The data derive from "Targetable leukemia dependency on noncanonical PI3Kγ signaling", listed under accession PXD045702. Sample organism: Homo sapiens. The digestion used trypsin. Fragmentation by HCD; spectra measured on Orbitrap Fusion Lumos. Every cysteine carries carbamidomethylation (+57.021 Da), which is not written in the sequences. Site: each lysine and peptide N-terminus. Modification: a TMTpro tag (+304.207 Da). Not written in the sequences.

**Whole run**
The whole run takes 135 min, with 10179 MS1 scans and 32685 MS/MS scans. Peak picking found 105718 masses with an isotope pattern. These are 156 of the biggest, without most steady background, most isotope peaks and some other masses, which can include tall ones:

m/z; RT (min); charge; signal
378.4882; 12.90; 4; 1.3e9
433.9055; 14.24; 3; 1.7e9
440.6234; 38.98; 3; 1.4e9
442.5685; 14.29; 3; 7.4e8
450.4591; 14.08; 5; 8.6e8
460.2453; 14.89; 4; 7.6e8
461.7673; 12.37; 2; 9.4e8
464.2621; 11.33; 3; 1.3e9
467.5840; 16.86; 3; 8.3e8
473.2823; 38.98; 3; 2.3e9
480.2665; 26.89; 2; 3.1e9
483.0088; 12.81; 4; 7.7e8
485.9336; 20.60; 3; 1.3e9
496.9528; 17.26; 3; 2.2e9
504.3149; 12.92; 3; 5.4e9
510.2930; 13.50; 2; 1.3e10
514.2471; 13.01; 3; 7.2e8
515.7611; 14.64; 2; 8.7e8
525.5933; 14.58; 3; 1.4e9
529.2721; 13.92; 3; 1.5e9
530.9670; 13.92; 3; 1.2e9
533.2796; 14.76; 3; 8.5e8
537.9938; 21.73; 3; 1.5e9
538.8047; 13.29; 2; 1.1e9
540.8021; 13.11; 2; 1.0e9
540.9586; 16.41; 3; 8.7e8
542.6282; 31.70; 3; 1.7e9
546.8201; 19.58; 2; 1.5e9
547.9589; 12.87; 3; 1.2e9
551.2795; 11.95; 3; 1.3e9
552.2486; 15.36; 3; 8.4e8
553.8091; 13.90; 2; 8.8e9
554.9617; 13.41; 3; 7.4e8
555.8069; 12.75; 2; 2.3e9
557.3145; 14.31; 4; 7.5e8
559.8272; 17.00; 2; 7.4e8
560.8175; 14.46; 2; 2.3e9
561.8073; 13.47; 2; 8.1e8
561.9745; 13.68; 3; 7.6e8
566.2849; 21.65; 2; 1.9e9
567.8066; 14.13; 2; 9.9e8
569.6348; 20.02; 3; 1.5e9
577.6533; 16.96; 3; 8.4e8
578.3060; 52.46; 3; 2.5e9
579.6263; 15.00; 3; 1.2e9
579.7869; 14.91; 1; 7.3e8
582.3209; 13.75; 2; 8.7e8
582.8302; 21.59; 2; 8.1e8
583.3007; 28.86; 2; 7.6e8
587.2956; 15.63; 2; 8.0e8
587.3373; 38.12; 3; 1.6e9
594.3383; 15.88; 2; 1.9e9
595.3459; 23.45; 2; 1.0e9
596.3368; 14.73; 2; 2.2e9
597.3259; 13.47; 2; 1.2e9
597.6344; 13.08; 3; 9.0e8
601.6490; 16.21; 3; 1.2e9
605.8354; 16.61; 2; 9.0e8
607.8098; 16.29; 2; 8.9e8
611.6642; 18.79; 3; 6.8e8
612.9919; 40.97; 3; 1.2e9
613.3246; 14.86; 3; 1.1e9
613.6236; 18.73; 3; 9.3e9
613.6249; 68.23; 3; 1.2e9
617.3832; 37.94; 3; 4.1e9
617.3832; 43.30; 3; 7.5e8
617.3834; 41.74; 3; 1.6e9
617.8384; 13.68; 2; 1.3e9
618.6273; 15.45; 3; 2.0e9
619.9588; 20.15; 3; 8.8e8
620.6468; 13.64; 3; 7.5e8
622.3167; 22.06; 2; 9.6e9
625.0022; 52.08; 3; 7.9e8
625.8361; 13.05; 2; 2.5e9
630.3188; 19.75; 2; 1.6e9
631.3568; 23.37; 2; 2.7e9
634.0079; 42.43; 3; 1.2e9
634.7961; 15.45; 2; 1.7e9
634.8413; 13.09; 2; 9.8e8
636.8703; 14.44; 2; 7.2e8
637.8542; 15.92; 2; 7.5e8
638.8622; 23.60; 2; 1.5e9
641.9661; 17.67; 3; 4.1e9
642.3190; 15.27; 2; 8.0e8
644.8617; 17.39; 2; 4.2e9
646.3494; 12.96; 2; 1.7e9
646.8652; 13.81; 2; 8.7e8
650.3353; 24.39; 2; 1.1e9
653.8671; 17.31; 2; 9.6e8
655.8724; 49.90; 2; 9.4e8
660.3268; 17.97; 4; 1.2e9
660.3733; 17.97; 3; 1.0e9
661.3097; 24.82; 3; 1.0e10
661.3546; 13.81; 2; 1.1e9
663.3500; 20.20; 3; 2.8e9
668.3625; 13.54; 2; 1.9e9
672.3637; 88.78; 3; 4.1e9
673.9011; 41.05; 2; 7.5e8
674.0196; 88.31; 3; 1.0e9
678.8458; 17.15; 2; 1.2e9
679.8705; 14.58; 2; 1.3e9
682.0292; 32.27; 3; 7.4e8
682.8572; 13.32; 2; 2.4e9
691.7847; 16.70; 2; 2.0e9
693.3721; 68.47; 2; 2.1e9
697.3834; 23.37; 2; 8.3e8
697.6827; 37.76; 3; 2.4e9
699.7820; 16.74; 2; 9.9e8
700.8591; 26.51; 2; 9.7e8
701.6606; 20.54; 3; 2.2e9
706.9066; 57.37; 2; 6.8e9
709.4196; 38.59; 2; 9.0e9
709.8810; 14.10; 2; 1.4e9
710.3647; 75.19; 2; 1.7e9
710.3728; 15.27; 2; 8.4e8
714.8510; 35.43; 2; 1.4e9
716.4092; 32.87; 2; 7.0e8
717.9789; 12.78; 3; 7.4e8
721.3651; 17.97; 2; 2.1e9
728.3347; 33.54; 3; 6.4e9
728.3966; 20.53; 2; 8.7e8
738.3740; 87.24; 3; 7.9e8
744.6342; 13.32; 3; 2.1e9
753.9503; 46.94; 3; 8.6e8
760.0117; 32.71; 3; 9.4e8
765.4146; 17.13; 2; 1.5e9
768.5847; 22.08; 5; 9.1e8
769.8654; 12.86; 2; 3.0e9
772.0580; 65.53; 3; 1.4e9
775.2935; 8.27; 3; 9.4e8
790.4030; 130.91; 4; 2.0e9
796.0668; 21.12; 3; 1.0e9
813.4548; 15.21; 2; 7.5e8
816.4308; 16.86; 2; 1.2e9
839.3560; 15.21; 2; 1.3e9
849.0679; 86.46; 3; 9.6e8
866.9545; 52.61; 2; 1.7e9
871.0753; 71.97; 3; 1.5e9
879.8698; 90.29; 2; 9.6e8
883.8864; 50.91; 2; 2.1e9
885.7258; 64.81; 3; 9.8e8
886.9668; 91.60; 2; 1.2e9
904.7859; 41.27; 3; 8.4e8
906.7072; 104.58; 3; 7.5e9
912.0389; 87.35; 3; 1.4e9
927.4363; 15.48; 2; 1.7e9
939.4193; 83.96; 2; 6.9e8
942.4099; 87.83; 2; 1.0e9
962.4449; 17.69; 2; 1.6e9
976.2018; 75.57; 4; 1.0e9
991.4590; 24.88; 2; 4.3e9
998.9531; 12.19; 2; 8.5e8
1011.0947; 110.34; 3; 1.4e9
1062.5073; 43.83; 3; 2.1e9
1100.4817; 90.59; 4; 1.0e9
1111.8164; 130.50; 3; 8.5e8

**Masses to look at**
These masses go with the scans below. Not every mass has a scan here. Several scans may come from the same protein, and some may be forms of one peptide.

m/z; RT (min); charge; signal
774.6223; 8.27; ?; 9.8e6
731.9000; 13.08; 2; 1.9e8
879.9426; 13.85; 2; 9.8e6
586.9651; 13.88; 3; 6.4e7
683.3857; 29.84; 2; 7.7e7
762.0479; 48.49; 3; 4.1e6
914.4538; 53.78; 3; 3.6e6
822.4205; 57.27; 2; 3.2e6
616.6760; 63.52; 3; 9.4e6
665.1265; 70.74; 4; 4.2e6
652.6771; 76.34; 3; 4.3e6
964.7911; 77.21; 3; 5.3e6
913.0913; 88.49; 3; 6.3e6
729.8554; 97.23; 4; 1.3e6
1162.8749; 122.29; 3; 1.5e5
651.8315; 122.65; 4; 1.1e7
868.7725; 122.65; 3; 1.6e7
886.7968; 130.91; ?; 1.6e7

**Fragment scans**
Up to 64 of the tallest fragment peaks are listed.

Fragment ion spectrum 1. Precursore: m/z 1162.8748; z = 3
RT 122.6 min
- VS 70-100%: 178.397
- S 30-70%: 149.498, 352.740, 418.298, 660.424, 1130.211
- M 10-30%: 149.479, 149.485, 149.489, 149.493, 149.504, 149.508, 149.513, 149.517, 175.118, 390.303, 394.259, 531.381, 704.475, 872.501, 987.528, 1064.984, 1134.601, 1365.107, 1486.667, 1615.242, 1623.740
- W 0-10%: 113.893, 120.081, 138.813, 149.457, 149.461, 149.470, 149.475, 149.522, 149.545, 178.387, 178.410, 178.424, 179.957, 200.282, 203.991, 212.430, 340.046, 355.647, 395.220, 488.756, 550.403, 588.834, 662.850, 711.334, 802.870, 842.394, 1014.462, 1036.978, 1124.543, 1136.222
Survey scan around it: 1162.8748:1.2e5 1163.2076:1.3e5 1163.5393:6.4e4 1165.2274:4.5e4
Shortlist:
#1 ILEPDDFLDDLDDEDYEEDT(ph)PKR selected as M+1 90%
Source protein: Zinc finger protein ubi-d4 (DPF2, Q92785)
Annotation: 175.118 y1 | 704.475 y3 | 352.740 y3 2+ | 711.334 y8 2+ | 418.298 b1 | 531.381 b2 | 660.424 b3 | 872.501 b5 | 987.528 b6 | 1134.601 b7 | 394.259 y4-H3PO4 2+ | 390.303 a1 | 120.081 Imm-F

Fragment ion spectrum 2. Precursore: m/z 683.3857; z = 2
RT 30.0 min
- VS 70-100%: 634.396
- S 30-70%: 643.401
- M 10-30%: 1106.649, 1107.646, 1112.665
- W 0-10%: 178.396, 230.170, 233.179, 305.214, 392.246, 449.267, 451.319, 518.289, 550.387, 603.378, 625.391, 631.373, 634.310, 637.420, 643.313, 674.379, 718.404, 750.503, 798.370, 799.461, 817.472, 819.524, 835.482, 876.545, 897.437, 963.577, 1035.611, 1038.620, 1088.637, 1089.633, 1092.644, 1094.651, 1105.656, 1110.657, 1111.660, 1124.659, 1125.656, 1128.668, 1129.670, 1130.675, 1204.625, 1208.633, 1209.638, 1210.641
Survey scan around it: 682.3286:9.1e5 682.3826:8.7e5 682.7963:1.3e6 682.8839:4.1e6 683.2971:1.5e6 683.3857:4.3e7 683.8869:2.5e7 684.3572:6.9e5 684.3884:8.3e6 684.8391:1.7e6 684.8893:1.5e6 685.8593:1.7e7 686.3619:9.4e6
Shortlist:
#1 SGS(ph)ISVK 99%
Source protein: Arginine/serine-rich protein PNISR (PNISR, Q8TF01)
Annotation: 451.319 y1 | 550.387 y2 | 637.420 y3 | 750.503 y4 | 392.246 b1 | 449.267 b2 | 819.524 y5-H3PO4 | 876.545 y6-H3PO4 | 518.289 b3-H3PO4 | 631.373 b4-H3PO4 | 718.404 b5-H3PO4 | 798.370 b5-H2O | 817.472 b6-H3PO4 | 897.437 b6-H2O | 634.396 p-H3PO4 2+ | 674.379 p-H2O 2+ | 305.214 cleaved tag

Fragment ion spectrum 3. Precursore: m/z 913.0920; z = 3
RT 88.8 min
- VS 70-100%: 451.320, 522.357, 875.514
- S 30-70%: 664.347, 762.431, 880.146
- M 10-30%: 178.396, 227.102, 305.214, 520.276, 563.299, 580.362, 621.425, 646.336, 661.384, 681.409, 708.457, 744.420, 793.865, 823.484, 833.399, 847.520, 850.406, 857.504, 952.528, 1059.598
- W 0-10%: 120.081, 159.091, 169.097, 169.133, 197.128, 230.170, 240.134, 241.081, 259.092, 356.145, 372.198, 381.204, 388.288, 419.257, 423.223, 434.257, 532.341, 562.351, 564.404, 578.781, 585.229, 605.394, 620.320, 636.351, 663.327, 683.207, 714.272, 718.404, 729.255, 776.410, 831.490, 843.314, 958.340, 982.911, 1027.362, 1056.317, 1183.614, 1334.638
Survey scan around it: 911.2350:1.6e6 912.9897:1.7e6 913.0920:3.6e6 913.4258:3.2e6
Shortlist:
#1 NLETLPSFS(ph)S(ph)DEEDSVAK selected as M+1 90%
Source protein: Proline-rich protein 12 (PRR12, Q9ULL5)
Annotation: 451.320 y1 | 522.357 y2 | 621.425 y3 | 708.457 y4 | 823.484 y5 | 952.528 y6 | 419.257 b1 | 532.341 b2 | 661.384 b3 | 762.431 b4 | 875.514 b5 | 1059.598 b7 | 744.420 b4-H2O | 857.504 b5-H2O | 847.520 a5 | 241.081 EE-H2O internal | 259.092 EE internal | 120.081 Imm-F | 305.214 cleaved tag

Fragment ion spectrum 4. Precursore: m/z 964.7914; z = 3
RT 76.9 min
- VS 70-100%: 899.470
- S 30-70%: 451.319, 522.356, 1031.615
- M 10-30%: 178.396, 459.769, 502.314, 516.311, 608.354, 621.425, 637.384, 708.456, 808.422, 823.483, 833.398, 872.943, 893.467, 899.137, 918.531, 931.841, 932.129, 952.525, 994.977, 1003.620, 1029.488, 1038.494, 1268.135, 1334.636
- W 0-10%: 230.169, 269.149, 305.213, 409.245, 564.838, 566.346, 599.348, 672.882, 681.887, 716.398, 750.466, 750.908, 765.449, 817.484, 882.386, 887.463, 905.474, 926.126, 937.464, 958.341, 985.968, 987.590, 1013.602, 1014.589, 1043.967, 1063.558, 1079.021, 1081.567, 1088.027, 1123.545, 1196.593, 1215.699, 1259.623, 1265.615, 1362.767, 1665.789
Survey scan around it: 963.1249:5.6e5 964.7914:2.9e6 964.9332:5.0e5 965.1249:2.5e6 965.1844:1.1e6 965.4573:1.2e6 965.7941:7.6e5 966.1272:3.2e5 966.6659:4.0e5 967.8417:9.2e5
Shortlist:
#1 RNLETLPSFS(ph)S(ph)DEEDSVAK 98%
Source protein: Proline-rich protein 12 (PRR12, Q9ULL5)
Annotation: 451.319 y1 | 522.356 y2 | 621.425 y3 | 708.456 y4 | 823.483 y5 | 952.525 y6 | 1081.567 y7 | 1196.593 y8 | 817.484 b4 | 409.245 b4 2+ | 918.531 b5 | 459.769 b5 2+ | 1031.615 b6 | 516.311 b6 2+ | 564.838 b7 2+ | 1215.699 b8 | 608.354 b8 2+ | 1362.767 b9 | 681.887 b9 2+ | 1063.558 y7-H2O | 1265.615 y9-H3PO4 | 882.386 y13-H3PO4 2+ | 1013.602 b6-H2O | 1014.589 b6-NH3 | 599.348 b8-H2O 2+ | 672.882 b9-H2O 2+ | 716.398 b10-H3PO4 2+ | 1043.967 b15-H3PO4 2+ | 1003.620 a6 | 932.129 p-H3PO4 3+ | 305.213 cleaved tag

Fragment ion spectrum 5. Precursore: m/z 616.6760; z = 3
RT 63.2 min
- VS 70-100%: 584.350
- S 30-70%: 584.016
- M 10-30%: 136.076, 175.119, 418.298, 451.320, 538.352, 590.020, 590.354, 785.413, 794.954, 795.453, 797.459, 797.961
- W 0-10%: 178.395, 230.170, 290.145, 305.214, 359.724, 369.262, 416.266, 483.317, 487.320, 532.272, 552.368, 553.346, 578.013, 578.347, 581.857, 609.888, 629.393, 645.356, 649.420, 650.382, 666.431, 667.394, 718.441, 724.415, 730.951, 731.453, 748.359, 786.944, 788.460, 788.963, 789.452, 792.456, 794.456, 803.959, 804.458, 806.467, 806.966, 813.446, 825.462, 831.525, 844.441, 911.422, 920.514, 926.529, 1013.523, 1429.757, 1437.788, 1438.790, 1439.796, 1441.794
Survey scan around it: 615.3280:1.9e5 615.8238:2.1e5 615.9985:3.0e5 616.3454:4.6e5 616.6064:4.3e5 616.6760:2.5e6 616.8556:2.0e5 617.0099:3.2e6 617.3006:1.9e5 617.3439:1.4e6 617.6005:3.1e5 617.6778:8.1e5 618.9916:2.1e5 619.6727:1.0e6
Shortlist:
#1 KLDAS(ph)ILEDR 99%
Source protein: Zinc finger protein ubi-d4 (DPF2, Q92785)
Annotation: 175.119 y1 | 290.145 y2 | 532.272 y4 | 645.356 y5 | 369.262 b1 2+ | 483.317 b3 2+ | 785.413 y7-H3PO4 | 1013.523 y9-H3PO4 | 553.346 b5-H3PO4 2+ | 609.888 b6-H3PO4 2+ | 666.431 b7-H3PO4 2+ | 730.951 b8-H3PO4 2+ | 788.460 b9-H3PO4 2+ | 584.016 p-H3PO4 3+ | 305.214 cleaved tag | 584.350 p-H3PO4 3+ isotope | 731.453 b8-H3PO4 2+ isotope | 788.963 b9-H3PO4 2+ isotope

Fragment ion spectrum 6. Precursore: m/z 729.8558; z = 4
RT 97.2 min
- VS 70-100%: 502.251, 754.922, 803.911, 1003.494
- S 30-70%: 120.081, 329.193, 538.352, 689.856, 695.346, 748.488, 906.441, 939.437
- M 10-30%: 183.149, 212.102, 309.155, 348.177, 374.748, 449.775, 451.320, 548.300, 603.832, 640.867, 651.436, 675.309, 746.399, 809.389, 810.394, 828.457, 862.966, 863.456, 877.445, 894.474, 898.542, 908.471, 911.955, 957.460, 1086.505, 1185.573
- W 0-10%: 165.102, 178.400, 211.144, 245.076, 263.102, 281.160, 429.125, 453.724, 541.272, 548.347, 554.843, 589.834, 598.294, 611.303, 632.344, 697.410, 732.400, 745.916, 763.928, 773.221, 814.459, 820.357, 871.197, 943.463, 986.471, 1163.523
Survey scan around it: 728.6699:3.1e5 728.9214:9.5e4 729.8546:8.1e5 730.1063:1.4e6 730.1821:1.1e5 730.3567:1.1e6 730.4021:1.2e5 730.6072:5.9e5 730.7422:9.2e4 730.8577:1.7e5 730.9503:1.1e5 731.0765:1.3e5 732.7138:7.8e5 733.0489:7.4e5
Shortlist:
#1 SRPALS(ph)PLGDIDFCPPNPGPDGPR 95%
Source protein: Proline-rich protein 12 (PRR12, Q9ULL5)
Annotation: 329.193 y3 | 165.102 y3 2+ | 541.272 y5 | 598.294 y6 | 695.346 y7 | 348.177 y7 2+ | 809.389 y8 | 906.441 y9 | 453.724 y9 2+ | 1003.494 y10 | 502.251 y10 2+ | 1163.523 y11 | 548.347 b2 | 603.832 b8 2+ | 632.344 b9 2+ | 689.856 b10 2+ | 746.399 b11 2+ | 803.911 b12 2+ | 877.445 b13 2+ | 957.460 b14 2+ | 986.471 y10-NH3 | 898.542 b6-H3PO4 | 449.775 b6-H3PO4 2+ | 554.843 b8-H3PO4 2+ | 640.867 b10-H3PO4 2+ | 697.410 b11-H3PO4 2+ | 754.922 b12-H3PO4 2+ | 828.457 b13-H3PO4 2+ | 908.471 b14-H3PO4 2+ | 183.149 PL-CO internal | 211.144 PL internal | 212.102 PN internal | 263.102 DF internal | 309.155 PPN internal | 611.303 PLGDID internal | 120.081 Imm-F

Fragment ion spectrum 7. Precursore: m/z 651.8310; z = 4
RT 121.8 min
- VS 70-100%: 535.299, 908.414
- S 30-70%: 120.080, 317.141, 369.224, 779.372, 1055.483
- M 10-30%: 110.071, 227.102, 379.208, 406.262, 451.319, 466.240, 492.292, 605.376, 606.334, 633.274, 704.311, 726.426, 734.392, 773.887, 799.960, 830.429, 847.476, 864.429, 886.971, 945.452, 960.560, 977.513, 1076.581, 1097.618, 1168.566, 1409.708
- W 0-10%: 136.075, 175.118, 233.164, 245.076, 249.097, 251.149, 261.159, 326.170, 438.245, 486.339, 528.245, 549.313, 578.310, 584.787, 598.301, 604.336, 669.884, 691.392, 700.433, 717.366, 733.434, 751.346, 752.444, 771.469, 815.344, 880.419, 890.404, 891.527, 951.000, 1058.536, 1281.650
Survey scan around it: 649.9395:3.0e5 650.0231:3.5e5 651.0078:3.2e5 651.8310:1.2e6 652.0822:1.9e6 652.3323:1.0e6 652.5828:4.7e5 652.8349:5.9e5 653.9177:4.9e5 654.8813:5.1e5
Shortlist:
#1 TEDEEFLIQHLLQAPS(ph)PPR 99%
Source protein: Proline-rich protein 12 (PRR12, Q9ULL5)
Annotation: 175.118 y1 | 369.224 y3 | 633.274 y5 | 317.141 y5 2+ | 704.311 y6 | 945.452 y8 | 1058.536 y9 | 598.301 y10 2+ | 406.262 b1 | 535.299 b2 | 779.372 b4 | 908.414 b5 | 1055.483 b6 | 1168.566 b7 | 1281.650 b8 | 1409.708 b9 | 773.887 b10 2+ | 830.429 b11 2+ | 886.971 b12 2+ | 951.000 b13 2+ | 438.245 y4-H3PO4 | 606.334 y6-H3PO4 | 734.392 y7-H3PO4 | 815.344 y7-NH3 | 847.476 y8-H3PO4 | 960.560 y9-H3PO4 | 1097.618 y10-H3PO4 | 549.313 y10-H3PO4 2+ | 669.884 y12-H3PO4 2+ | 726.426 y13-H3PO4 2+ | 799.960 y14-H3PO4 2+ | 890.404 b5-H2O | 977.513 b14-H2O 2+ | 880.419 a5 | 233.164 FL-CO internal | 245.076 ED internal | 251.149 HL internal | 261.159 FL internal | 379.208 IQH internal | 492.292 LIQH internal | 110.071 Imm-H | 120.080 Imm-F

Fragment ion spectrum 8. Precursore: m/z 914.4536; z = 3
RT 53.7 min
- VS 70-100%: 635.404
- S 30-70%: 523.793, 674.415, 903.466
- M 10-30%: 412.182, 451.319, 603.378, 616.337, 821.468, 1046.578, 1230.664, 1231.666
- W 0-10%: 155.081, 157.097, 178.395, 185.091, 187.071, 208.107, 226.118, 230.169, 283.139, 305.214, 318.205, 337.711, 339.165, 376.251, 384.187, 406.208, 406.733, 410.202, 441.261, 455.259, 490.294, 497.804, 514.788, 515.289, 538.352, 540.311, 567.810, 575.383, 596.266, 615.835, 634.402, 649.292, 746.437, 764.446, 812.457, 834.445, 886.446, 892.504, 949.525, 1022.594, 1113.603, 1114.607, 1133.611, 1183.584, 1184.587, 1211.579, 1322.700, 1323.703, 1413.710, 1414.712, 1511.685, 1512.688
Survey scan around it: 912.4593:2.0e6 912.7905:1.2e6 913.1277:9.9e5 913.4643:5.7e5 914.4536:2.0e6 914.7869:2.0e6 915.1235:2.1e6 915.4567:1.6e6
Shortlist:
#1 ANLACS(ph)PLGGGEPSPGAGEPSK 99%
Source protein: Proline-rich protein 12 (PRR12, Q9ULL5)
Annotation: 451.319 y1 | 538.352 y2 | 635.404 y3 | 318.205 y3 2+ | 764.446 y4 | 821.468 y5 | 892.504 y6 | 949.525 y7 | 1046.578 y8 | 523.793 y8 2+ | 1133.611 y9 | 1230.664 y10 | 615.835 y10 2+ | 376.251 b1 | 490.294 b2 | 603.378 b3 | 674.415 b4 | 834.445 b5 | 1211.579 b8 | 1511.685 b12 | 746.437 y4-H2O | 514.788 y8-H2O 2+ | 903.466 b6-H3PO4 | 1113.603 b8-H3PO4 | 1413.710 b12-H3PO4 | 575.383 a3 | 1183.584 a8 | 155.081 PG internal | 157.097 PS-CO internal | 185.091 PS internal | 187.071 GE internal | 226.118 PGA internal | 283.139 PGAG internal | 339.165 PSPG internal | 410.202 PSPGA internal | 412.182 PGAGE internal | 305.214 cleaved tag | 515.289 y8-H2O 2+ isotope | 616.337 y10 2+ isotope | 1114.607 b8-H3PO4 isotope | 1184.587 a8 isotope | 1231.666 y10 isotope | 1414.712 b12-H3PO4 isotope | 1512.688 b12 isotope

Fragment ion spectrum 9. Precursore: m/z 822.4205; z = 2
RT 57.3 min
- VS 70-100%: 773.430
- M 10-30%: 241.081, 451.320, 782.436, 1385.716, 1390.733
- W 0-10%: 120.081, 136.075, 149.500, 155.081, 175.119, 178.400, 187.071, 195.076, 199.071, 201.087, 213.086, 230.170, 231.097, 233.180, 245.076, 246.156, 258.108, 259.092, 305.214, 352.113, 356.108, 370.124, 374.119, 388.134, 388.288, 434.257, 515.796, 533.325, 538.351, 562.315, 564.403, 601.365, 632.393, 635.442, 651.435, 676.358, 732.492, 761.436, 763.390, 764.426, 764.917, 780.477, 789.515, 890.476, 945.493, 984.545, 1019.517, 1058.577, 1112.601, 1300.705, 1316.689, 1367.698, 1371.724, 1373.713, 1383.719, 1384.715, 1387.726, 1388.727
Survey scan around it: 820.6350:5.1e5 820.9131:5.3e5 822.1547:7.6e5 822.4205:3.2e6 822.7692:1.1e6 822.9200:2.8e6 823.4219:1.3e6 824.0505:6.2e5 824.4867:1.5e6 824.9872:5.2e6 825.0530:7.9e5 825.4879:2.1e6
Shortlist:
#1 EQNSLS(ph)LLEAR 95%
Source protein: Arginine/serine-rich protein PNISR (PNISR, Q8TF01)
Annotation: 175.119 y1 | 246.156 y2 | 601.365 y5 | 434.257 b1 | 562.315 b2 | 676.358 b3 | 763.390 b4 | 984.545 y9-H3PO4 | 1112.601 y10-H3PO4 | 945.493 b6-H3PO4 | 1058.577 b7-H3PO4 | 1300.705 b9-H3PO4 | 773.430 p-H3PO4 2+ | 201.087 EA internal | 305.214 cleaved tag

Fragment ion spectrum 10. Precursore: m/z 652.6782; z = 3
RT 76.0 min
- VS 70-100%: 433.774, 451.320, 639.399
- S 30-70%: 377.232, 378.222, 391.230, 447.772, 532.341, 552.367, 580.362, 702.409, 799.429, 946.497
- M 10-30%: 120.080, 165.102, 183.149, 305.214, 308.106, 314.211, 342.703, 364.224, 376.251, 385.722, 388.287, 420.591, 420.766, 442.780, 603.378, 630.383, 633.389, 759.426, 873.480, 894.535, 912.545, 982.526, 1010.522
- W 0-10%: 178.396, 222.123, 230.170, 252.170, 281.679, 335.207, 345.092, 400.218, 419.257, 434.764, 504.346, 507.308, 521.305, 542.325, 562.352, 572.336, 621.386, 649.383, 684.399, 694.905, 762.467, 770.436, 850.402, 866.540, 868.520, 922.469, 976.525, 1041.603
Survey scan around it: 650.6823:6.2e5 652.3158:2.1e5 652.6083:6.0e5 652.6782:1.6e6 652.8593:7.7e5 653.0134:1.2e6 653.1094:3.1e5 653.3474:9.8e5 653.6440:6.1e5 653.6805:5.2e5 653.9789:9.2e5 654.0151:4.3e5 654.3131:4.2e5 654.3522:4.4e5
Shortlist:
#1 GGLTS(ph)PIFCSTK 99%
Source protein: Proline-rich protein 12 (PRR12, Q9ULL5)
Annotation: 451.320 y1 | 552.367 y2 | 639.399 y3 | 799.429 y4 | 400.218 y4 2+ | 946.497 y5 | 419.257 b2 | 532.341 b3 | 633.389 b4 | 1010.522 b7 | 621.386 y3-H2O | 702.409 b5-H3PO4 | 912.545 b7-H3PO4 | 504.346 a3 | 982.526 a7 | 120.080 Imm-F | 305.214 cleaved tag

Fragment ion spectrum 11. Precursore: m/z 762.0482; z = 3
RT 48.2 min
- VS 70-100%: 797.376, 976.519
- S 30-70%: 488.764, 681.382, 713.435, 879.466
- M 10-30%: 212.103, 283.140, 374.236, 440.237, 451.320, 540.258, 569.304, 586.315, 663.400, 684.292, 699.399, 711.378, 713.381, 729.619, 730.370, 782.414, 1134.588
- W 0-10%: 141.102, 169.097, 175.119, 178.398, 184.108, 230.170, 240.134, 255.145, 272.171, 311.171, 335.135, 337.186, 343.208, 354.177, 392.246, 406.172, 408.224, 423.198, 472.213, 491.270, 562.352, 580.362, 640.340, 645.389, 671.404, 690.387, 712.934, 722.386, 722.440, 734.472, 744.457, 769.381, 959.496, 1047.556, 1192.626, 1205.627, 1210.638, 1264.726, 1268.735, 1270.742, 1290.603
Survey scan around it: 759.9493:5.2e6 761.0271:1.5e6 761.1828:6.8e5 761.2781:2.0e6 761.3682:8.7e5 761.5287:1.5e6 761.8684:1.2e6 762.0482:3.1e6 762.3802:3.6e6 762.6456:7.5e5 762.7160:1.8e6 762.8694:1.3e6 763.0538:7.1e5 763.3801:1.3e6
Shortlist:
#1 S(ph)PDLPNAASAPPAAAPEAPR 99%
Source protein: Protein phosphatase 1J (PPM1J, Q5JR12)
Annotation: 175.119 y1 | 272.171 y2 | 343.208 y3 | 569.304 y5 | 640.340 y6 | 711.378 y7 | 782.414 y8 | 879.466 y9 | 440.237 y9 2+ | 976.519 y10 | 488.764 y10 2+ | 1047.556 y11 | 1134.588 y12 | 1205.627 y13 | 472.213 b1 | 684.292 b3 | 797.376 b4 | 255.145 y2-NH3 | 959.496 y10-NH3 | 586.315 b3-H3PO4 | 699.399 b4-H3PO4 | 1210.638 b10-H3PO4 | 1290.603 b10-H2O | 769.381 a4 | 141.102 AP-CO internal | 169.097 AP internal | 184.108 PN-CO internal | 212.103 PN internal | 240.134 PAA internal | 283.140 PNA internal | 311.171 PAAA internal | 337.186 APPA internal | 354.177 PNAA internal | 408.224 PPAAA internal

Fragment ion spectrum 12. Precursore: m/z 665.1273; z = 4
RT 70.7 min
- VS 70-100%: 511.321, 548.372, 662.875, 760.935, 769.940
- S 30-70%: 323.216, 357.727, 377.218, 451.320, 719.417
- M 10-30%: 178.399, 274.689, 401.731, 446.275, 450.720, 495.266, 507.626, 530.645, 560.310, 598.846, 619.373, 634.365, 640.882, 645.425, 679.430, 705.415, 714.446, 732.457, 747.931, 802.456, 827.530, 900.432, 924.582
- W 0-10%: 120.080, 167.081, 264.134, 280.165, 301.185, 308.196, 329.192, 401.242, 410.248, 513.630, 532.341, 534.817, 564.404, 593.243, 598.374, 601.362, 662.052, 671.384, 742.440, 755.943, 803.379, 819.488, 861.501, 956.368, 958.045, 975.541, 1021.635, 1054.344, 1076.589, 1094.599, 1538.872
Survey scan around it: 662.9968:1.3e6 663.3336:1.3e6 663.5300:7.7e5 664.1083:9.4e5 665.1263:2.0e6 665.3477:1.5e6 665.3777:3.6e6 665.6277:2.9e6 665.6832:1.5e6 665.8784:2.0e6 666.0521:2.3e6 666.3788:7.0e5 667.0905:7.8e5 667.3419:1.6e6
Shortlist:
#1 RHPPLYQAGLTPPLS(ph)PPK 99%
Source protein: Proline-rich protein 12 (PRR12, Q9ULL5)
Annotation: 451.320 y1 | 548.372 y2 | 274.689 y2 2+ | 645.425 y3 | 323.216 y3 2+ | 560.310 y7 2+ | 598.374 b2 | 534.817 b6 2+ | 598.846 b7 2+ | 634.365 b8 2+ | 662.875 b9 2+ | 719.417 b10 2+ | 1538.872 b11 | 769.940 b11 2+ | 513.630 b11 3+ | 714.446 y4-H3PO4 | 357.727 y4-H3PO4 2+ | 827.530 y5-H3PO4 | 924.582 y6-H3PO4 | 1021.635 y7-H3PO4 | 511.321 y7-H3PO4 2+ | 760.935 b11-H2O 2+ | 958.045 b15-H3PO4 2+ | 308.196 PPL internal

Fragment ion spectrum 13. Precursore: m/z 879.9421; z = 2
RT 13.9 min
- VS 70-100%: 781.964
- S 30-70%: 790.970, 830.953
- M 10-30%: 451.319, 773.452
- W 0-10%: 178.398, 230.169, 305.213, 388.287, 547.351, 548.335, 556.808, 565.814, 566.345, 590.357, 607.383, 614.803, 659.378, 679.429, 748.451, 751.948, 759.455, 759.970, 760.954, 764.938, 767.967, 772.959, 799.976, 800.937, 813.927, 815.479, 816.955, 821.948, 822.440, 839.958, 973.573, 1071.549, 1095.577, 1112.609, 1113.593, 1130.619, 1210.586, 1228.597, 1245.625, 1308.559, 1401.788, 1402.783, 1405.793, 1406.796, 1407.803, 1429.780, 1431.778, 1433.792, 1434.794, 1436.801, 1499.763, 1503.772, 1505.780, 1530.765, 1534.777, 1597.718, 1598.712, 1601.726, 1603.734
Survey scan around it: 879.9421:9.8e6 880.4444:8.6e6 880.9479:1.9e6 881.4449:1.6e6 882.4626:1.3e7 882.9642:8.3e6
Shortlist:
#1 ERS(ph)RS(ph)IDK 99%
Source protein: Arginine/serine-rich protein PNISR (PNISR, Q8TF01)
Annotation: 451.319 y1 | 566.345 y2 | 679.429 y3 | 590.357 b2 | 1308.559 b7 | 548.335 y2-H2O | 748.451 y4-H3PO4 | 1071.549 y6-H3PO4 | 659.378 b3-H3PO4 | 815.479 b4-H3PO4 | 1210.586 b7-H3PO4 | 830.953 p-H3PO4 2+ | 305.213 cleaved tag

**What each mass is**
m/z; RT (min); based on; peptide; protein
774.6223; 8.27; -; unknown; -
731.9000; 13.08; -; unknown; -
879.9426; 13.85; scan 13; ERS(ph)RS(ph)IDK; PNISR
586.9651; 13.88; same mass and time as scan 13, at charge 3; ERS(ph)RS(ph)IDK; PNISR
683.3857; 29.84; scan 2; SGS(ph)ISVK; PNISR
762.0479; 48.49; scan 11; S(ph)PDLPNAASAPPAAAPEAPR; PPM1J
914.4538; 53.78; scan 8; ANLACS(ph)PLGGGEPSPGAGEPSK; PRR12
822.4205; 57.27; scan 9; EQNSLS(ph)LLEAR; PNISR
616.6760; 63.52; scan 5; KLDAS(ph)ILEDR; DPF2
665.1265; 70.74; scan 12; RHPPLYQAGLTPPLS(ph)PPK; PRR12
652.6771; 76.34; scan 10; GGLTS(ph)PIFCSTK; PRR12
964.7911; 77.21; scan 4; RNLETLPSFS(ph)S(ph)DEEDSVAK; PRR12
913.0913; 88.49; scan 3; NLETLPSFS(ph)S(ph)DEEDSVAK selected as M+1; PRR12
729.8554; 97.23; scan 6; SRPALS(ph)PLGDIDFCPPNPGPDGPR; PRR12
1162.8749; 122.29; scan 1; ILEPDDFLDDLDDEDYEEDT(ph)PKR selected as M+1; DPF2
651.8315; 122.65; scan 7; TEDEEFLIQHLLQAPS(ph)PPR; PRR12
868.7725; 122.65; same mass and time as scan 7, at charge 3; TEDEEFLIQHLLQAPS(ph)PPR; PRR12
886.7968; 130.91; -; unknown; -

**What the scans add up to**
- Scans 1 and 5: 2 peptides of Zinc finger protein ubi-d4 (DPF2, Q92785). These scans cover residues 157-179 and 196-205 of its 391 residues.
- Scans 2, 9 and 13: 3 peptides of Arginine/serine-rich protein PNISR (PNISR, Q8TF01). These scans cover residues 462-472, 668-675 and 724-730 of its 805 residues.
- Scans 3, 4, 6, 7, 8, 10 and 12: 7 peptides of Proline-rich protein 12 (PRR12, Q9ULL5). These scans cover residues 327-348, 636-654, 1057-1068, 1130-1153, 1294-1311 and 1372-1390 of its 2036 residues.